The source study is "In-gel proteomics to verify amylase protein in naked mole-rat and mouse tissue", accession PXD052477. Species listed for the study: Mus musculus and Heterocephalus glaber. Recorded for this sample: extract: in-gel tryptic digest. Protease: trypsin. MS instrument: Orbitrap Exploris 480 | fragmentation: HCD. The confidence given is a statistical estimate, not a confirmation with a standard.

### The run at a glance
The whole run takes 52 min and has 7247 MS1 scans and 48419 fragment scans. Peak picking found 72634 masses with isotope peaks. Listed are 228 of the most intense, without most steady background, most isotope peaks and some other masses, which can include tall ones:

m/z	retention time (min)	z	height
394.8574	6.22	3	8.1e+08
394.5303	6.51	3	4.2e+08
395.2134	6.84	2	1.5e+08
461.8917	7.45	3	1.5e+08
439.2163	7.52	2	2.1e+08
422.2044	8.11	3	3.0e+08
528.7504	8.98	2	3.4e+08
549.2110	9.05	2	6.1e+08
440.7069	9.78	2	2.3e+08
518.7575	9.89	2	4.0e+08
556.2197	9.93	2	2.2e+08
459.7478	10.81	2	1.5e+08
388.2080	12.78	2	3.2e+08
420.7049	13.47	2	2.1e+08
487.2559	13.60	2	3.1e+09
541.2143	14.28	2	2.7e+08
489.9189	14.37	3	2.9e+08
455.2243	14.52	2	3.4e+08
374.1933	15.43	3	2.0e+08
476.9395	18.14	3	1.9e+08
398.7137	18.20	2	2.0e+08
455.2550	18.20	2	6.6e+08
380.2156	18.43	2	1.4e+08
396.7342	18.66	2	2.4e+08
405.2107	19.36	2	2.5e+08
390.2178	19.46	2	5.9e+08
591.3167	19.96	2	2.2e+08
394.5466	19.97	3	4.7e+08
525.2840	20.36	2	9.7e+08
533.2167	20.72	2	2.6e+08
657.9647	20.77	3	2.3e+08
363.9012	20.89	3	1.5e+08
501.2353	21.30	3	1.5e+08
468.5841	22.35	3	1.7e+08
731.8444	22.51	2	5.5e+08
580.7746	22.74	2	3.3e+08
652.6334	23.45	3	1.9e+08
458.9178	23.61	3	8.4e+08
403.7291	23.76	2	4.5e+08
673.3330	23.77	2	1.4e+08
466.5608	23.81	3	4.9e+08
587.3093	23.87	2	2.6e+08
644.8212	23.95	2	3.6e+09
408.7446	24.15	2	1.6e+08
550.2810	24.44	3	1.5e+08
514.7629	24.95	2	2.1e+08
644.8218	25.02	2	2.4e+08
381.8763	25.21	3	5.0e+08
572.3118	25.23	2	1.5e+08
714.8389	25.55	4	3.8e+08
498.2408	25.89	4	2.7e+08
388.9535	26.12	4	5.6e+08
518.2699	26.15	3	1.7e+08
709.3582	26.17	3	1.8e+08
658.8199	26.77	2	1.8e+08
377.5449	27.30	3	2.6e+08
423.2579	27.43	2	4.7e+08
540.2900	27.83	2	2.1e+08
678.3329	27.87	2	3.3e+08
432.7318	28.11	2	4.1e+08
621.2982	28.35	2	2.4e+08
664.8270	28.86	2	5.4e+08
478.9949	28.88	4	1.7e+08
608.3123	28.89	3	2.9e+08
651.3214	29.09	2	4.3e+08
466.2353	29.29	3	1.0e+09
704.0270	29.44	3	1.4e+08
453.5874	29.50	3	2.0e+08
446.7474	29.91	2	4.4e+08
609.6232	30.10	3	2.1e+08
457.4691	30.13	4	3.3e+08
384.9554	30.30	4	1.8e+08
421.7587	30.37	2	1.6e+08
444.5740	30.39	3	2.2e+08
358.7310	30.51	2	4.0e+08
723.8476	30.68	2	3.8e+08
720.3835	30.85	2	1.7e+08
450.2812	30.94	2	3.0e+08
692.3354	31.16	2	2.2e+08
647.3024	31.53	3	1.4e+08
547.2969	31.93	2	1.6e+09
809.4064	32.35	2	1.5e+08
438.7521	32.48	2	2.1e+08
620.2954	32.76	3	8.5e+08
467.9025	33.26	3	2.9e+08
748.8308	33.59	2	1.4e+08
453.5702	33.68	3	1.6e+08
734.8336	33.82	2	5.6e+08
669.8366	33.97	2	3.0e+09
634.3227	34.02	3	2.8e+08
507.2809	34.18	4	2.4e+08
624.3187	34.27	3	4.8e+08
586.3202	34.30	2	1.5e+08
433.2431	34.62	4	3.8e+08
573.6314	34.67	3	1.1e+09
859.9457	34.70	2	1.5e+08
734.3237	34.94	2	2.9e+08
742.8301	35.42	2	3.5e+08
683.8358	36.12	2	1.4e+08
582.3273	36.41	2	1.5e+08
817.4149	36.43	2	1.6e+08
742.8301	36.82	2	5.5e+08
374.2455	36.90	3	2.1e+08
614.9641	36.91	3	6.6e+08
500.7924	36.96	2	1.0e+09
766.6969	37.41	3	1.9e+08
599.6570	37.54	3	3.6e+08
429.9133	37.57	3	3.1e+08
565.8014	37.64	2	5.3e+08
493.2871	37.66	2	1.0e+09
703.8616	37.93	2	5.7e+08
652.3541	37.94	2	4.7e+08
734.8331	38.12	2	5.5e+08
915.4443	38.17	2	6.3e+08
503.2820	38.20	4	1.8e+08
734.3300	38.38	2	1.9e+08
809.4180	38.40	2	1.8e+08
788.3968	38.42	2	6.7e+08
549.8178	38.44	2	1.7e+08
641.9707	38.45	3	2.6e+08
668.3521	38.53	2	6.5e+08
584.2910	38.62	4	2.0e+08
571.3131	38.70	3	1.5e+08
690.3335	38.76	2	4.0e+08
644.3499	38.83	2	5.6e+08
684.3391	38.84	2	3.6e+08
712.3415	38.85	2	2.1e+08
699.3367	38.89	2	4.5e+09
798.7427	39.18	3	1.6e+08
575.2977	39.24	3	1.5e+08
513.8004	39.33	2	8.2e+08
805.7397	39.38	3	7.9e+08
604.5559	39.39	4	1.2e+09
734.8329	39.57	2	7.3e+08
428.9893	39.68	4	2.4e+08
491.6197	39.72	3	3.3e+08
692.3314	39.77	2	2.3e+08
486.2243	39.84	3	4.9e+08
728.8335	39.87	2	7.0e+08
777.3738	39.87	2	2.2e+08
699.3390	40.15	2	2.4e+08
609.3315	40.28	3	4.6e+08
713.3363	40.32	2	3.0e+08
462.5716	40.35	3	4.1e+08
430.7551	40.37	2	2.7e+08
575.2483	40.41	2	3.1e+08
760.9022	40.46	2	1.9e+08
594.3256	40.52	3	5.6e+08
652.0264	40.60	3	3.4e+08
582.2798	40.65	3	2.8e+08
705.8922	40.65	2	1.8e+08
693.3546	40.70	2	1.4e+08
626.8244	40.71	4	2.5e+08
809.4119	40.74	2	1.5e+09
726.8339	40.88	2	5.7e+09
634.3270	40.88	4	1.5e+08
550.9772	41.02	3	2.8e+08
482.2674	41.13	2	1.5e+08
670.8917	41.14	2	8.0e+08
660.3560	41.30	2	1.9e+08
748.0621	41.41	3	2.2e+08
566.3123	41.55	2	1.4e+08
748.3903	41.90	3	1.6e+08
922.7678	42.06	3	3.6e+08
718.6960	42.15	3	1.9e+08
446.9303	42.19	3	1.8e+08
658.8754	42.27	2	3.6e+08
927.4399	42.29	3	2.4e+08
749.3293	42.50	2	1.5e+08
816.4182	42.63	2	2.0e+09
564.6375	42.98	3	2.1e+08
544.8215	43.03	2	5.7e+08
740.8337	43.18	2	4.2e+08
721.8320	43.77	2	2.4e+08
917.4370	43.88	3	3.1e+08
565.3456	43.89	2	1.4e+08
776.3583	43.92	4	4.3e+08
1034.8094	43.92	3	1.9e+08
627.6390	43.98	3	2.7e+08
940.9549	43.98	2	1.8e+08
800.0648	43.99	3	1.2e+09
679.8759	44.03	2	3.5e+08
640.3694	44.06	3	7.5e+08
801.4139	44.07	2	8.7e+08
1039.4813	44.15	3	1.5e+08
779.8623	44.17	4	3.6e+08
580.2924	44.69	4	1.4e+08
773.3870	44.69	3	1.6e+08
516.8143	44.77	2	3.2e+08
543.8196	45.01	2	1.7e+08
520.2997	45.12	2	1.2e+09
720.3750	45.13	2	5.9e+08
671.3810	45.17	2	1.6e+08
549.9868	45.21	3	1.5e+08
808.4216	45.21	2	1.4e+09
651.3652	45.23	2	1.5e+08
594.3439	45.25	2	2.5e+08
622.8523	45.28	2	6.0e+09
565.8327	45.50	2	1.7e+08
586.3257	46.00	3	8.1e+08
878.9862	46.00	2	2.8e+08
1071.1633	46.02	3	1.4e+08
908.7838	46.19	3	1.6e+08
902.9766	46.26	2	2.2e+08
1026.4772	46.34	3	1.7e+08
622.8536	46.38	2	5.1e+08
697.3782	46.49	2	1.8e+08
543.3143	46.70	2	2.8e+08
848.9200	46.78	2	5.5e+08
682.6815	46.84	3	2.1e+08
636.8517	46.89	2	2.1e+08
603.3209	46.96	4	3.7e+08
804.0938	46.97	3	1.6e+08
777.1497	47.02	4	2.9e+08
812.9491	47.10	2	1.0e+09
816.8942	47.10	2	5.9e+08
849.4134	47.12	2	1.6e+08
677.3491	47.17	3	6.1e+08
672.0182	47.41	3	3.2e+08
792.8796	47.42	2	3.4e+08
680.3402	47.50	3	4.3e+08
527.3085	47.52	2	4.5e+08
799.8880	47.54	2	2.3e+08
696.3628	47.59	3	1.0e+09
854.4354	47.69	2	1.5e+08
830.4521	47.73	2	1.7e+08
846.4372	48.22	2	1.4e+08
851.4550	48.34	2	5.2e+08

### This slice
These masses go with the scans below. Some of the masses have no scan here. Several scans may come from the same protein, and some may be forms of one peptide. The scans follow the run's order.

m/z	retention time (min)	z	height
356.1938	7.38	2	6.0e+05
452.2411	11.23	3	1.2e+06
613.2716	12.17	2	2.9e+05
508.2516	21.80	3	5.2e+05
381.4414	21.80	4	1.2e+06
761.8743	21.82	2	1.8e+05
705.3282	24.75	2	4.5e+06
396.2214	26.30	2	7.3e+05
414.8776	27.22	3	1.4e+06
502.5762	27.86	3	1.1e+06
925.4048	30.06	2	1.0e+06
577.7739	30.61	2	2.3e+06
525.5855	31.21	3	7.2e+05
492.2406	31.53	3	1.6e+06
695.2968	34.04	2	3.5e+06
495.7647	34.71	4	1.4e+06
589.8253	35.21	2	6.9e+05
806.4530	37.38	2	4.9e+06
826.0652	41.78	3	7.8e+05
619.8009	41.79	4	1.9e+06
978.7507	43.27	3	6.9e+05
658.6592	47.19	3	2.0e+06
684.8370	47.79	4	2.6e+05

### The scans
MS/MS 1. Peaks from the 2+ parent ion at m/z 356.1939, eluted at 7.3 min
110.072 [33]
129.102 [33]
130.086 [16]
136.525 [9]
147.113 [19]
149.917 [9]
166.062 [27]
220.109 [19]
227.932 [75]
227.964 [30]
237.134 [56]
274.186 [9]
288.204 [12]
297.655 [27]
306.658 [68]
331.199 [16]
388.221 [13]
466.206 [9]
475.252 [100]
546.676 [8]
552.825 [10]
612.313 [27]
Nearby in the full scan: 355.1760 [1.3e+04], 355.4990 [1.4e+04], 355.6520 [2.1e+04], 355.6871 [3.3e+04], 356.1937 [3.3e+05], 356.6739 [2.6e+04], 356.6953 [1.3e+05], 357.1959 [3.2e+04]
Matched peaks:
mz,ion
110.072,imm H
237.134,b2
297.655,y6-H2O++
306.658,y6++
388.221,y4
475.252,y5
612.313,y6
First choice: VHSAANL - 90%
From: Zinc finger protein 109 (Zfp109, A0A0U1RPC5, Mus musculus)

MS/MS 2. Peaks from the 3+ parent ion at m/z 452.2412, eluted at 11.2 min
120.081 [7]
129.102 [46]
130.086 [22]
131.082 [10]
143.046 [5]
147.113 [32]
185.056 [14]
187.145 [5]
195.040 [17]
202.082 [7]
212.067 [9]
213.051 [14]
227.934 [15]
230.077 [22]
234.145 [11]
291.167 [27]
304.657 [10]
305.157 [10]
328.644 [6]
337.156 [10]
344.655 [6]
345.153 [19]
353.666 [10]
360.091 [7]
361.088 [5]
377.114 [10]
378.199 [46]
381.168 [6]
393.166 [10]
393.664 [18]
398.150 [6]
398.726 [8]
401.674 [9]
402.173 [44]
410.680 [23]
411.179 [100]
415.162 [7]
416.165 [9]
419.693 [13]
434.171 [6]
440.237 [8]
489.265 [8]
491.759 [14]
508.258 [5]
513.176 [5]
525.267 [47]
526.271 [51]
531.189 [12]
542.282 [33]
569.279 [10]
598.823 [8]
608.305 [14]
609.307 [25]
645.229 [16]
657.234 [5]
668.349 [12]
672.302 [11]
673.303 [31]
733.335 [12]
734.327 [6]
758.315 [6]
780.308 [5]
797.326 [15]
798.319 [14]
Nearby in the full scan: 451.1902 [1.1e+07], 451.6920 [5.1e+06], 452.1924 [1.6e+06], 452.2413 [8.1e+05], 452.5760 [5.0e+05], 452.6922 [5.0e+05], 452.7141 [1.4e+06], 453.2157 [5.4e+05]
Matched peaks:
mz,ion
131.082,a2
398.726,y6++
440.237,y3
491.759,y8++
542.282,y9++
569.279,y4
598.823,y10++
668.349,y5
First choice: GTLTGEKVEHQR - 90%
From: Ubiquitin carboxyl-terminal hydrolase 30 (Usp30, Q3UN04, Mus musculus)
Probably co-isolated: DNM[Oxidation]FSGSK/2 at m/z 451.19, with y1 147.113, b2 230.077, y2 234.145, y3 291.167, b3 377.114, y4 378.199, y5 525.267, y6 672.302

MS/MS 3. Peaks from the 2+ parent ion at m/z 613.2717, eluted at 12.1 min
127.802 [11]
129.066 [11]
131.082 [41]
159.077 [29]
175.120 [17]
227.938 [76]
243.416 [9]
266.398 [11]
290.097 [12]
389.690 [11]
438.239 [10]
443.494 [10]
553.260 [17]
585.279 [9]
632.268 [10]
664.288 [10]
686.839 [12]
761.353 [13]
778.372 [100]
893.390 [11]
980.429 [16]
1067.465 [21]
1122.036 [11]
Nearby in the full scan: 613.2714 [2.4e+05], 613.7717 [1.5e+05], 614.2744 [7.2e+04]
Matched peaks:
mz,ion
131.082,a2
159.077,b2
290.097,int(SSD)
389.690,y6++
438.239,y3
553.260,y4
632.268,int(PQDQY)
664.288,y5-NH3
761.353,y6-NH3
778.372,y6
893.390,y7
980.429,y8
1067.465,y9
First choice: SASSDPQDQYK - 99%
From: RUN and FYVE domain-containing 2 (Rufy2, Q8BR30, Mus musculus)

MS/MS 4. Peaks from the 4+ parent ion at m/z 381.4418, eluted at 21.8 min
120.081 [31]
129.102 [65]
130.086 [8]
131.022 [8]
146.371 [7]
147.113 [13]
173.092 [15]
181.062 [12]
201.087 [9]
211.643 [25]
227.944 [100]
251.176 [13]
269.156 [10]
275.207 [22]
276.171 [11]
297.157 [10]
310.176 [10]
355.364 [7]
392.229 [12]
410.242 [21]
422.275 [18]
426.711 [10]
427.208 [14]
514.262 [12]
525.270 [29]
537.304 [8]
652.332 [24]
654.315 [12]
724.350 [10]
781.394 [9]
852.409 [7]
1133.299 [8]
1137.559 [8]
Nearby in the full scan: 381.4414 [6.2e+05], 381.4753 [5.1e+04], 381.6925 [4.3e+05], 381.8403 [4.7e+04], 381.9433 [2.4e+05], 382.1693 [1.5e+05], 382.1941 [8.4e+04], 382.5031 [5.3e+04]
Matched peaks:
mz,ion
120.081,imm F
129.102,y1-H2O
130.086,y1-NH3
147.113,y1
173.092,int(EA-CO)
201.087,int(EA)
211.643,y3++
269.156,y4++
275.207,y2
276.171,int(FK)
297.157,b3-NH3
410.242,b4-NH3
422.275,y3
426.711,y7++
427.208,b8-H2O++
525.270,b5-NH3
537.304,y4
652.332,y5
654.315,b6-NH3
852.409,y7
First choice: QGKLDEAEDDFKK - 99%
From: DnaJ homolog subfamily C member 3 (Dnajc3, Q91YW3, Mus musculus)

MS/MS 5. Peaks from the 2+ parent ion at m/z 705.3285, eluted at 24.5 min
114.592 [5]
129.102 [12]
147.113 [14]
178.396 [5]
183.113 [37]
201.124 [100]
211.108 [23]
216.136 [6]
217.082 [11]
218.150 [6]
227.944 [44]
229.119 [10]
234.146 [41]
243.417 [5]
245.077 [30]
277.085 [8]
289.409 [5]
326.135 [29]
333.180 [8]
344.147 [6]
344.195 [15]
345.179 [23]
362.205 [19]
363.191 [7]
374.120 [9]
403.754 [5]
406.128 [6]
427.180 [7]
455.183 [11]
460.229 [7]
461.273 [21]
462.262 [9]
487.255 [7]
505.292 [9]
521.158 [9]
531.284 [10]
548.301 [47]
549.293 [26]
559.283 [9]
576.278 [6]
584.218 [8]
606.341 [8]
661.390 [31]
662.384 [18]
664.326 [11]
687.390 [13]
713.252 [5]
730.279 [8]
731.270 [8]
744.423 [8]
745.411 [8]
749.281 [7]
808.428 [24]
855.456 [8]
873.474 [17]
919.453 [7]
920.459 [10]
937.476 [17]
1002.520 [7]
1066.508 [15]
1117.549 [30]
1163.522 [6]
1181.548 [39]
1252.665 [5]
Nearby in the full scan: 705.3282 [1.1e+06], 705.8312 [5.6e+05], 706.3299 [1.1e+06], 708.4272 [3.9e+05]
Matched peaks: nothing assigned
First choice: unidentified
Part of the spectrum fits: EVDEQM[Oxidation]LSVQSK/2 at m/z 704.84, with y1 147.113, b2 229.119, y2 234.146, b3 344.147, y3 362.205, y4 461.273, y5 548.301, y6 661.390, y7 808.428

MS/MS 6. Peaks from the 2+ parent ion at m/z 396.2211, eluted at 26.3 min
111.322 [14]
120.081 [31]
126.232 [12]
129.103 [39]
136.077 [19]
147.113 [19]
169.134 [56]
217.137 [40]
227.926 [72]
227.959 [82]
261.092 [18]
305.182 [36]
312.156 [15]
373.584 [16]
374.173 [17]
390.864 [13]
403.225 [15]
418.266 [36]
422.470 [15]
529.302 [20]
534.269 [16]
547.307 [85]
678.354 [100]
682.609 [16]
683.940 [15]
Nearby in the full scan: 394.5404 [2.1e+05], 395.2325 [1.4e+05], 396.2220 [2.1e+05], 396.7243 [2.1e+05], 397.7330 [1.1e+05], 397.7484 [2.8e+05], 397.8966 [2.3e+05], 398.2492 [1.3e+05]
Matched peaks:
mz,ion
129.103,y1-H2O
147.113,y1
217.137,a2
261.092,int(ME)
305.182,y3
374.173,b3
418.266,y4
529.302,y5-H2O
547.307,y5
678.354,y6
First choice: IMELSAK - 98%
From: 4-trimethylaminobutyraldehyde dehydrogenase (ALDH9A1, G5AQ32, Heterocephalus glaber)

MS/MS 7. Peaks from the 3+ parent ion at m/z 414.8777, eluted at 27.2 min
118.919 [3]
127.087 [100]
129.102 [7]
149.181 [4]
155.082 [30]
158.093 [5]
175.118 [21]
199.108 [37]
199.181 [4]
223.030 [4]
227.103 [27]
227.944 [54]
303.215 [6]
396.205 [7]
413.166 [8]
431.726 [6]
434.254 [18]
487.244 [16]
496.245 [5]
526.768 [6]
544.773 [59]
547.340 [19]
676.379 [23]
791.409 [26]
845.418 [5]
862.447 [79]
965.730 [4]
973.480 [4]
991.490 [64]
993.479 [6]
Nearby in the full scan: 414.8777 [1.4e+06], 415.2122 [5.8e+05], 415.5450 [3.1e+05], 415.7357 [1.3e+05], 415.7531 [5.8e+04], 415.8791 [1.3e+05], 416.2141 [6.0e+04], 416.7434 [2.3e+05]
Matched peaks:
mz,ion
127.087,a2
155.082,b2
158.093,y1-NH3
175.118,y1
199.108,int(PE-CO)
227.103,int(PE)
303.215,y2
396.205,y6++
413.166,int(PEAD)
431.726,y7++
434.254,y3
487.244,y8-H2O++
496.245,y8++
544.773,y9++
547.340,y4
676.379,y5
791.409,y6
845.418,y7-NH3
862.447,y7
973.480,y8-H2O
991.490,y8
First choice: GPPEADELMKR - 99%
From: Glucose-6-phosphate 1-dehydrogenase (G6pd, A0AAX6SHE7, Heterocephalus glaber)

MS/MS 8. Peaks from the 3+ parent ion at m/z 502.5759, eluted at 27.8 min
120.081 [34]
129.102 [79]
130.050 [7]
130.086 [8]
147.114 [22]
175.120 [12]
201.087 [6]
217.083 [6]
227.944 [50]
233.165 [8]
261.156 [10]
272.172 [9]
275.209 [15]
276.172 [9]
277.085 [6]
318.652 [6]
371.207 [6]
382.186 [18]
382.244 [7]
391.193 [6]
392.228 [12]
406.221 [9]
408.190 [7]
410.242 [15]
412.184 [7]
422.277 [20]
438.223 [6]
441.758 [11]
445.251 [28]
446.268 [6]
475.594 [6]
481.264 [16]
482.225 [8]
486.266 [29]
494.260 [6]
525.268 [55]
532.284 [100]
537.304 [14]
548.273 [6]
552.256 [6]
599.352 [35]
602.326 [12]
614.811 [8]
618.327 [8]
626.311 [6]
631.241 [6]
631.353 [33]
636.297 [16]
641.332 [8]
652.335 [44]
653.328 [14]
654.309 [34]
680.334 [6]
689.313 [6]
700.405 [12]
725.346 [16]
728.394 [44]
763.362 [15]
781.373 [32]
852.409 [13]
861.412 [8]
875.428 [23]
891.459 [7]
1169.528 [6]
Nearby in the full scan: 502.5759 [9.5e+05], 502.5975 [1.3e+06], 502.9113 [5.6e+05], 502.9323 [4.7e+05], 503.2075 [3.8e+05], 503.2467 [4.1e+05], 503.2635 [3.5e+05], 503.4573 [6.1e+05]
Against scan 4, the neutral mass is about 17.03 Da lighter. Shared peaks include that scan's y1, y2, y3, y4, y5 and y7.
Matched peaks:
mz,ion
120.081,imm F
129.102,y1-H2O
130.086,y1-NH3
147.114,y1
275.209,y2
318.652,b6-H2O++
382.186,y6-H2O++
382.244,a4
391.193,y6++
392.228,b4-H2O
410.242,b4
422.277,y3
482.225,y8-H2O++
525.268,b5
537.304,y4
636.297,b6-H2O
652.335,y5
654.309,b6
725.346,b7
763.362,y6-H2O
781.373,y6
852.409,y7
First choice: [Gln->pyro-Glu]-QGKLDEAEDDFKK - 99%
From: DnaJ homolog subfamily C member 3 (Dnajc3, Q91YW3, Mus musculus)
Probably co-isolated: LRSELEM[Oxidation]VSGNVR/3 at m/z 502.60, with y1 175.120, y4 445.251, b4 486.266, y5 532.284, b5 599.352, y6 631.353, b6 728.394, b7 875.428

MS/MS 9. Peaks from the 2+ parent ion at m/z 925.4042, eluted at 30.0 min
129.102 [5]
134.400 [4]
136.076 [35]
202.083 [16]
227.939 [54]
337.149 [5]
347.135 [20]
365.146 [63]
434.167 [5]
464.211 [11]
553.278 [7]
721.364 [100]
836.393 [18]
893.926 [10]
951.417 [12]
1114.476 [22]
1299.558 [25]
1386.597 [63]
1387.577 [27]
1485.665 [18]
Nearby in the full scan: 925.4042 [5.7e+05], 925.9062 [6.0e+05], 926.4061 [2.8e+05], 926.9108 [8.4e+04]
Matched peaks:
mz,ion
136.076,imm Y
202.083,b2
337.149,a3
347.135,b3-H2O
365.146,b3
464.211,b4
553.278,y4
721.364,y6
836.393,y7
951.417,y8
1114.476,y9
1299.558,y11
1386.597,y12
1485.665,y13
First choice: NSYVSGQYDDPASYQR - 99%
From: Glucose-6-phosphate 1-dehydrogenase (G6pd, A0AAX6SHE7, Heterocephalus glaber)

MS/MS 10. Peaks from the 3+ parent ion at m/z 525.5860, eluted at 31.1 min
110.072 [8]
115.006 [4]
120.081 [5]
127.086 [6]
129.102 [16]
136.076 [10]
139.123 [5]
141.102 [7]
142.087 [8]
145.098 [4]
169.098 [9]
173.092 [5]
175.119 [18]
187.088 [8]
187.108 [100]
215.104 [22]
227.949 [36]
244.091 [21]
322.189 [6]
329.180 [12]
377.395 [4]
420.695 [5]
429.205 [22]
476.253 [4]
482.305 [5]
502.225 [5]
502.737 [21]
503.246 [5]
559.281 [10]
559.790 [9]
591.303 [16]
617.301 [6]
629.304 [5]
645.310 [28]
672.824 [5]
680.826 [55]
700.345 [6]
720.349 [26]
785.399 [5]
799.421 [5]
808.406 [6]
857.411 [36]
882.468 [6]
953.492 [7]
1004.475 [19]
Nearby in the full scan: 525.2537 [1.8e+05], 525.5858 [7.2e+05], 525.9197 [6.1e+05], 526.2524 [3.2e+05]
Matched peaks:
mz,ion
110.072,imm H
120.081,imm F
175.119,y1
187.108,a2
215.104,b2
244.091,int(AGD)
420.695,y6-NH3++
429.205,y6++
502.737,y7++
559.281,y8++
591.303,y4
645.310,y10++
680.826,y11++
720.349,y5
857.411,y6
1004.475,y7
First choice: DVAGDIFHEQC[Carbamidomethyl]KR - 99%
From: Glucose-6-phosphate 1-dehydrogenase (G6pd, A0AAX6SHE7, Heterocephalus glaber)

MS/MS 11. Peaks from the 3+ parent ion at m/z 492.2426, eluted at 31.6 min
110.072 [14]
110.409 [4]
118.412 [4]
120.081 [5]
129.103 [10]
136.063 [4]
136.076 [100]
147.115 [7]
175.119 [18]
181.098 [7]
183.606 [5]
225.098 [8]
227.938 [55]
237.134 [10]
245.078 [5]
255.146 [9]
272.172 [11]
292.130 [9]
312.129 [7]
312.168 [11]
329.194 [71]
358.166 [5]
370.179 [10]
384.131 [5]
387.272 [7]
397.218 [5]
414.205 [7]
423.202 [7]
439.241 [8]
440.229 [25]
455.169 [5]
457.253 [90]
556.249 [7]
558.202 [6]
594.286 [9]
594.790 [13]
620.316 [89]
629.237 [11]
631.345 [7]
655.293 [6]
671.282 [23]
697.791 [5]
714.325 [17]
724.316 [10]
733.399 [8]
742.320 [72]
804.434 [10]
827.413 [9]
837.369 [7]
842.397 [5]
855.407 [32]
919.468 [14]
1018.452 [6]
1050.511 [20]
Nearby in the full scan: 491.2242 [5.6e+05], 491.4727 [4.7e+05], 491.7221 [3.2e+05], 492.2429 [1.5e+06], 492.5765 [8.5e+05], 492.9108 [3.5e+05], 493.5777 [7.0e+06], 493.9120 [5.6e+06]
Matched peaks:
mz,ion
110.072,imm H
136.076,imm Y
175.119,y1
225.098,int(SH)
255.146,y2-NH3
272.172,y2
292.130,int(YQ)
312.129,int(SSH)
312.168,y3-NH3
329.194,y3
384.131,int(HMD)
439.241,y4-H2O
440.229,y4-NH3
455.169,int(HMDA)
457.253,y4
594.286,y10++
620.316,y5
671.282,b6
714.325,a7
724.316,b7-H2O
733.399,y6
742.320,b7
804.434,y7
827.413,a8
855.407,b8
919.468,y8
1050.511,y9
First choice: LSSHMDALYQGPR - 99%
From: Glucose-6-phosphate 1-dehydrogenase (G6pd, A0AAX6SHE7, Heterocephalus glaber)

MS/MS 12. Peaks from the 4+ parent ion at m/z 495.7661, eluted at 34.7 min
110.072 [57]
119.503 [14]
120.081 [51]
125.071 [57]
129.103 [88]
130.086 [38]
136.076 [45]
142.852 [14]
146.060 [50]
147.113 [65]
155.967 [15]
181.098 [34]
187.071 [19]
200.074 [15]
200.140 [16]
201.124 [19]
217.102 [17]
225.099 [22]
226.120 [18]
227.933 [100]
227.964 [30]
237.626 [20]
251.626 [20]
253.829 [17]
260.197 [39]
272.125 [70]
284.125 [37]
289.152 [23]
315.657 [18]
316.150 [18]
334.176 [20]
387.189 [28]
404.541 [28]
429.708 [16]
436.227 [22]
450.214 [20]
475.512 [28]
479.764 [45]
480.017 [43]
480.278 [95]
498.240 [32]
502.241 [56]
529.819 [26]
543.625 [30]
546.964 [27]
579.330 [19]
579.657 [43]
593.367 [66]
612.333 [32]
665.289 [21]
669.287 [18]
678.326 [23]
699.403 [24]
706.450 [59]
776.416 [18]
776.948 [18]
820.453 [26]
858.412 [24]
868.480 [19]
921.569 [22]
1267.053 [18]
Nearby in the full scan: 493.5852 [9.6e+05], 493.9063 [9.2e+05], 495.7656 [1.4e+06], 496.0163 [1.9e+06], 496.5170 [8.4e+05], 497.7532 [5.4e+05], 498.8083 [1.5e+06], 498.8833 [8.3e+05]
Matched peaks:
mz,ion
110.072,imm H
129.103,y1-H2O
130.086,y1-NH3
136.076,imm Y
147.113,y1
181.098,b2-CH4SO
217.102,a2
260.197,y2
334.176,int(LGY)
479.764,p-CH4SO++++
480.017,p-CH4SO++++ M+1
480.278,y4
502.241,b5-CH4SO
529.819,y9++
546.964,y14+++
579.330,y15+++
593.367,y5
699.403,y12-NH3++
706.450,y6
858.412,b8-CH4SO
868.480,y15++
921.569,y8
First choice: M[Oxidation]PPSHQLDHSKLLGYLK - 99%
From: Rho GTPase-activating protein 1 (Arhgap1, Q5FWK3, Mus musculus)

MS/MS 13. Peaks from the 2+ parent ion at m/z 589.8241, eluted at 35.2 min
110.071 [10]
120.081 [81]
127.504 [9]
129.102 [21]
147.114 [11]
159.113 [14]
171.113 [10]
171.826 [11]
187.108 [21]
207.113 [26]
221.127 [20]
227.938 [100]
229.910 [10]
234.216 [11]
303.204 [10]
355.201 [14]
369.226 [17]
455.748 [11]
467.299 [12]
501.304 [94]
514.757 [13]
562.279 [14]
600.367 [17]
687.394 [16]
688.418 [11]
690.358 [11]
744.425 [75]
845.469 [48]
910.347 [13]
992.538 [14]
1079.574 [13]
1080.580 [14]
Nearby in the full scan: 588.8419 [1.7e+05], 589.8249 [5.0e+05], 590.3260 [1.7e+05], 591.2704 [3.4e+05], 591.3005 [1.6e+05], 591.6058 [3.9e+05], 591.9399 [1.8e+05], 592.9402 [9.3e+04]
Matched peaks:
mz,ion
120.081,imm F
129.102,y1-H2O
147.114,y1
159.113,a2
187.108,b2
303.204,y3
355.201,int(VPTG)
501.304,y5
600.367,y6
687.394,y7
744.425,y8
845.469,y9
992.538,y10
1079.574,y11
1080.580,y11 M+1
First choice: VSFTGSVPTGVK - 99%
From: 4-trimethylaminobutyraldehyde dehydrogenase (ALDH9A1, G5AQ32, Heterocephalus glaber)

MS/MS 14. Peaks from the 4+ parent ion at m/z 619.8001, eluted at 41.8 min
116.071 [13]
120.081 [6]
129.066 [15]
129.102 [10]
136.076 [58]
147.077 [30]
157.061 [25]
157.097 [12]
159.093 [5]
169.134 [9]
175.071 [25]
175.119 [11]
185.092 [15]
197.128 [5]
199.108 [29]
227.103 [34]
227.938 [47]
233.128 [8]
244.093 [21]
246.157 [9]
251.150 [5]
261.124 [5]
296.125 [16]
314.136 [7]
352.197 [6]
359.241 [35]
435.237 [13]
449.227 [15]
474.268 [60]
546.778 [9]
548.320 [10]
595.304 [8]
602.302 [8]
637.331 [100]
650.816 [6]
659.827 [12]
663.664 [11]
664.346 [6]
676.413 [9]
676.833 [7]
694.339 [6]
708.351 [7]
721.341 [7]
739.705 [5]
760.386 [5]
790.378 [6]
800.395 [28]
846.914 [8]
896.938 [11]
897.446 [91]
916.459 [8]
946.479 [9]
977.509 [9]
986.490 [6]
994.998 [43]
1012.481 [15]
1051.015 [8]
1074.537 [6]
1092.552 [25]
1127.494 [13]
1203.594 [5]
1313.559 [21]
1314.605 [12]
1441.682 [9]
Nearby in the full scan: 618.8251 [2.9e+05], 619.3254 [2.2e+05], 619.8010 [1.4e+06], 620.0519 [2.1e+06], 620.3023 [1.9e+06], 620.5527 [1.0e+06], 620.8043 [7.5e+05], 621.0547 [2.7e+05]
Matched peaks:
mz,ion
136.076,imm Y
147.077,a2
157.061,b2-H2O
157.097,int(SP-CO)
159.093,imm W
169.134,int(PV-CO)
175.071,b2
175.119,y1
185.092,int(SP)
197.128,int(PV)
199.108,int(PE-CO)
227.103,int(PE)
233.128,int(PY-CO)
244.093,b3-H2O
246.157,y2
251.150,int(HL)
261.124,int(PY)
296.125,int(SPE-H2O)
314.136,int(SPE)
352.197,int(THL)
359.241,y3
435.237,int(PVTH)
449.227,y7++
474.268,y4
548.320,int(PVTHL)
637.331,y5
663.664,y16+++
676.413,int(PVTHLK)
721.341,y11++
790.378,b14++
800.395,y6
896.938,y14++
897.446,y7
946.479,y15++
986.490,y16-NH3++
994.998,y16++
1012.481,y8
1051.015,y17-NH3++
1127.494,y9
1441.682,y11
First choice: SSSPEPVTHLKWDDPYYDIAR - 99%
From: Rho GTPase-activating protein 1 (Arhgap1, Q5FWK3, Mus musculus)

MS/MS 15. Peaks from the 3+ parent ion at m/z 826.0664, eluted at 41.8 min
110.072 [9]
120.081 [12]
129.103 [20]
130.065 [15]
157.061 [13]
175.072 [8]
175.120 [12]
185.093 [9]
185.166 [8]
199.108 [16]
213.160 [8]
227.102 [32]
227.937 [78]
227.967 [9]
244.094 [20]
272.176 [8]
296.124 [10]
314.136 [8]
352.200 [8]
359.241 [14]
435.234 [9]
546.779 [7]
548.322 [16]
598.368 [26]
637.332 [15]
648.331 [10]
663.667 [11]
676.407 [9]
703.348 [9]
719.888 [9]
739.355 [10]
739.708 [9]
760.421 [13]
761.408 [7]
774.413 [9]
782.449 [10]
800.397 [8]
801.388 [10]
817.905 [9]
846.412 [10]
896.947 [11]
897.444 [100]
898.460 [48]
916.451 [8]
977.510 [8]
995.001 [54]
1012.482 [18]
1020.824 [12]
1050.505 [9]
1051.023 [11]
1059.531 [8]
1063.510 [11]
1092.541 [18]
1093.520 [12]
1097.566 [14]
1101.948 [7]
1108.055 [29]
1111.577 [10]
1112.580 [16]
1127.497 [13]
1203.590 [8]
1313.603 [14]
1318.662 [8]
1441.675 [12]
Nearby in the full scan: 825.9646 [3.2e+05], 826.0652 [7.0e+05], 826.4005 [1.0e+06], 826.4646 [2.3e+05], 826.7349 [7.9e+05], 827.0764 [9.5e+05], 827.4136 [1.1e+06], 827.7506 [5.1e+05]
Same neutral mass as scan 14, at another charge and at about the same time. Shared peaks include that scan's y5, y6, y7, y8, y9, y11, y14++ and y16++.
Matched peaks:
mz,ion
110.072,imm H
157.061,b2-H2O
175.072,b2
175.120,y1
244.094,b3-H2O
296.124,int(SPE-H2O)
314.136,int(SPE)
352.200,int(THL)
359.241,y3
435.234,int(PVTH)
548.322,int(PVTHL)
637.332,y5
800.397,y6
846.412,y13++
896.947,y14++
897.444,y7
995.001,y16++
1012.482,y8
1050.505,y17-H2O++
1051.023,y17-NH3++
1059.531,y17++
1108.055,y18++
1127.497,y9
1313.603,y10
1441.675,y11
First choice: SSSPEPVTHLKWDDPYYDIAR - 99%
From: Rho GTPase-activating protein 1 (Arhgap1, Q5FWK3, Mus musculus)

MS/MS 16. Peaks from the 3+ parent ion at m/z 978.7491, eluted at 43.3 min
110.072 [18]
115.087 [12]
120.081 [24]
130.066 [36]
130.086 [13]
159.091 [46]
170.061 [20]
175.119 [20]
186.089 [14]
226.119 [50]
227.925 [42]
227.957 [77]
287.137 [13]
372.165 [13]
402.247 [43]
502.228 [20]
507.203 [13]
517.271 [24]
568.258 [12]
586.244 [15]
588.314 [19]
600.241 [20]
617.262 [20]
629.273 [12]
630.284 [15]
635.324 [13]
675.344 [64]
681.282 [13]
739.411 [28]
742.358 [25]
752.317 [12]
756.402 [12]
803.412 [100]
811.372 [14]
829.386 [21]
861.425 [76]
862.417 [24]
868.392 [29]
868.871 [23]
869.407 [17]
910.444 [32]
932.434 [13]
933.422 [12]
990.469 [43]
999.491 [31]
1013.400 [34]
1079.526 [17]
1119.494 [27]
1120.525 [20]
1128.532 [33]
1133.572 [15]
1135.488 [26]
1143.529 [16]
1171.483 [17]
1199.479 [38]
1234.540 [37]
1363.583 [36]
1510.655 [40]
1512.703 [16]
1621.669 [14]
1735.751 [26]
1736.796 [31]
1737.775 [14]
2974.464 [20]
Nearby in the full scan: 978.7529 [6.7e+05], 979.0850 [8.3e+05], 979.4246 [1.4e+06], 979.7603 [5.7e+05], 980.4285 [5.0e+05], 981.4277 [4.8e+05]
Matched peaks:
mz,ion
110.072,imm H
120.081,imm F
159.091,imm W
175.119,y1
186.089,b2
226.119,int(PQ)
402.247,y3
502.228,int(PQFE)
507.203,b10++
517.271,y4
588.314,y5
600.241,b11++
617.262,int(PQFED)
675.344,y6
681.282,b7
752.317,b8
861.425,y7
868.392,y14++
990.469,y8
1013.400,b10
1171.483,a11
1199.479,b11
1234.540,y10
1363.583,y11
1510.655,y12
1621.669,y13-NH3
1735.751,y14
First choice: ANHGPGM[Oxidation]AM[Oxidation]NWPQFEDEEWSADLNR - 99%
From: Protein kinase C and casein kinase substrate in neurons protein 2 isoform X3 (Pacsin2, A0AAX6QXA1, Heterocephalus glaber)

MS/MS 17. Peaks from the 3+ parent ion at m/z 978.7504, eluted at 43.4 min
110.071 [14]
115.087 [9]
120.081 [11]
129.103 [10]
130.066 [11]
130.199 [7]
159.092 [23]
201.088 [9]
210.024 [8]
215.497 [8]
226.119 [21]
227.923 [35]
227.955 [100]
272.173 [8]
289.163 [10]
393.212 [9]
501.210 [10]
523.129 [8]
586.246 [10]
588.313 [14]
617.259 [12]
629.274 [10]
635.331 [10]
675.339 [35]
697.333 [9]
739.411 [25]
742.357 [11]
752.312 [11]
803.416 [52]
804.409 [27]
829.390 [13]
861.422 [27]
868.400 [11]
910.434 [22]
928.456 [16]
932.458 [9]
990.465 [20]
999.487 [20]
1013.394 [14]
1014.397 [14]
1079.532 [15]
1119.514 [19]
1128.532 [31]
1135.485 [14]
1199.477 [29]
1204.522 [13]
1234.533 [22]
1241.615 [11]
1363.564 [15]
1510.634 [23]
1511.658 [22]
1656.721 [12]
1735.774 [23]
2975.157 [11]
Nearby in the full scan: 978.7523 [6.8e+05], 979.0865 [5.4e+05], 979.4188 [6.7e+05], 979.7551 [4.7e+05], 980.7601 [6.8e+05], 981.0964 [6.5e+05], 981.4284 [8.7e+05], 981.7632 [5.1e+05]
The same precursor as scan 16 and at about the same time. Shared peaks include that scan's y5, y6, y7, y8, y10, y11, y12 and y14.
Matched peaks:
mz,ion
110.071,imm H
120.081,imm F
159.092,imm W
289.163,y2
588.313,y5
617.259,int(PQFED)
675.339,y6
752.312,b8
861.422,y7
990.465,y8
1013.394,b10
1014.397,b10 M+1
1119.514,y9
1199.477,b11
1234.533,y10
1363.564,y11
1510.634,y12
1735.774,y14
First choice: ANHGPGM[Oxidation]AM[Oxidation]NWPQFEDEEWSADLNR - 99%
From: Protein kinase C and casein kinase substrate in neurons protein 2 isoform X3 (Pacsin2, A0AAX6QXA1, Heterocephalus glaber)

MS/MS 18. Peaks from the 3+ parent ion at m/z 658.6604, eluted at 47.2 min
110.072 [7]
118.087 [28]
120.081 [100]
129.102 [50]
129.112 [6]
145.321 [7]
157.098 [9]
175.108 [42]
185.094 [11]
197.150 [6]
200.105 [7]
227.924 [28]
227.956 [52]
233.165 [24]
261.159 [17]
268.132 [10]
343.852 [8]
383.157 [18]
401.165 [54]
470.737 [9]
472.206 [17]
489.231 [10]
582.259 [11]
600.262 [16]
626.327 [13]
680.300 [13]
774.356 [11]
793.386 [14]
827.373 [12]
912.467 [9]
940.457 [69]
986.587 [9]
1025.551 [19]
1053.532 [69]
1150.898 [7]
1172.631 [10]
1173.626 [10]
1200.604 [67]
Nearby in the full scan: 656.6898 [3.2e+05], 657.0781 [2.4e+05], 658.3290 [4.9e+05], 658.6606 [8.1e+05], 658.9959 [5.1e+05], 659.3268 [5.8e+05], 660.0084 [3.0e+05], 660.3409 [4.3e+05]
Matched peaks:
mz,ion
110.072,imm H
118.087,y1
120.081,imm F
157.098,y2-H2O
175.108,y2
185.094,int(PS)
200.105,int(AQ)
233.165,a2
261.159,b2
401.165,int(PSTD)
470.737,b8++
472.206,y5-NH3
489.231,y5
600.262,int(PSTDAQ)
626.327,b5
774.356,y8
793.386,b7-H2O
940.457,b8
1053.532,b9
1200.604,b10
First choice: FLLDHQGELFPSTDAQGV - 90%
From: Rho GTPase-activating protein 1 (Arhgap1, Q5FWK3, Mus musculus)

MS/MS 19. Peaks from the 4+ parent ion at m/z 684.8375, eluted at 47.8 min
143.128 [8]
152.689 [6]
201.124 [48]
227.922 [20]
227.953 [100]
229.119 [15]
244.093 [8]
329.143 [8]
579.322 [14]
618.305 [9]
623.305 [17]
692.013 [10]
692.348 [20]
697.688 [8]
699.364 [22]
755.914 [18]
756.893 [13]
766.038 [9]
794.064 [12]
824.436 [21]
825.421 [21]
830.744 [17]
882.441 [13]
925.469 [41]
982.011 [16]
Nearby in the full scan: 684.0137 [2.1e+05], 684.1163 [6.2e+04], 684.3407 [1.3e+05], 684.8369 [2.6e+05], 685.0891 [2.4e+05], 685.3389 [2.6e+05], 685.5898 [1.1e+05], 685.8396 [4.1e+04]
Matched peaks:
mz,ion
201.124,a2
229.119,b2
244.093,int(DQ)
579.322,y4
697.688,y17+++
699.364,y11++
755.914,y12++
794.064,y20+++
824.436,y13++
925.469,y15++
982.011,y16++
First choice: DLQSSDQLSDHIASLFREDQIYR - 90%
From: Glucose-6-phosphate 1-dehydrogenase (G6pd, A0AAX6SHE7, Heterocephalus glaber)

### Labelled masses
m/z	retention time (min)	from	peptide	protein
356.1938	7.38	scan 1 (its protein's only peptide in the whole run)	VHSAANL	Zfp109 (rests on one peptide)
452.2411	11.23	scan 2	GTLTGEKVEHQR	Usp30
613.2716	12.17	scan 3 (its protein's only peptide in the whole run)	SASSDPQDQYK	Rufy2 (rests on one peptide)
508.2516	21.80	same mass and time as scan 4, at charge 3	QGKLDEAEDDFKK	Dnajc3
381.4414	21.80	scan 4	QGKLDEAEDDFKK	Dnajc3
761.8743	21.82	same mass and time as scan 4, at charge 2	QGKLDEAEDDFKK	Dnajc3
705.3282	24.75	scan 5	unknown	-
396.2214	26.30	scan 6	IMELSAK	ALDH9A1
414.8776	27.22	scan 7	GPPEADELMKR	G6pd
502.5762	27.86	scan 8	[Gln->pyro-Glu]-QGKLDEAEDDFKK	Dnajc3
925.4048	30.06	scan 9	NSYVSGQYDDPASYQR	G6pd
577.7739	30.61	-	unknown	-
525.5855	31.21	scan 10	DVAGDIFHEQC[Carbamidomethyl]KR	G6pd
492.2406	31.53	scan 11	LSSHMDALYQGPR	G6pd
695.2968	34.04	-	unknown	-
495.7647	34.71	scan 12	M[Oxidation]PPSHQLDHSKLLGYLK	Arhgap1
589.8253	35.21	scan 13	VSFTGSVPTGVK	ALDH9A1
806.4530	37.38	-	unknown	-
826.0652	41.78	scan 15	SSSPEPVTHLKWDDPYYDIAR	Arhgap1
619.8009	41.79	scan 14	SSSPEPVTHLKWDDPYYDIAR	Arhgap1
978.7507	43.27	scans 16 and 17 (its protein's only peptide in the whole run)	ANHGPGM[Oxidation]AM[Oxidation]NWPQFEDEEWSADLNR	Pacsin2 (rests on one peptide)
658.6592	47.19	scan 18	FLLDHQGELFPSTDAQGV	Arhgap1
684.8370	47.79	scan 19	DLQSSDQLSDHIASLFREDQIYR	G6pd

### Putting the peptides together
- Scans 6 and 13: 2 peptides of 4-trimethylaminobutyraldehyde dehydrogenase (ALDH9A1, G5AQ32, Heterocephalus glaber). These scans cover residues 252-270 of its 518 residues.
- Scans 7, 9, 10, 11 and 19: 5 peptides of Glucose-6-phosphate 1-dehydrogenase (G6pd, A0AAX6SHE7, Heterocephalus glaber). These scans cover residues 136-164, 207-229, 406-418 and 519-529 of its 546 residues.
- Scans 12, 14, 15 and 18: 3 peptides of Rho GTPase-activating protein 1 (Arhgap1, Q5FWK3, Mus musculus). These scans cover residues 49-69, 93-109 and 422-439 of its 439 residues.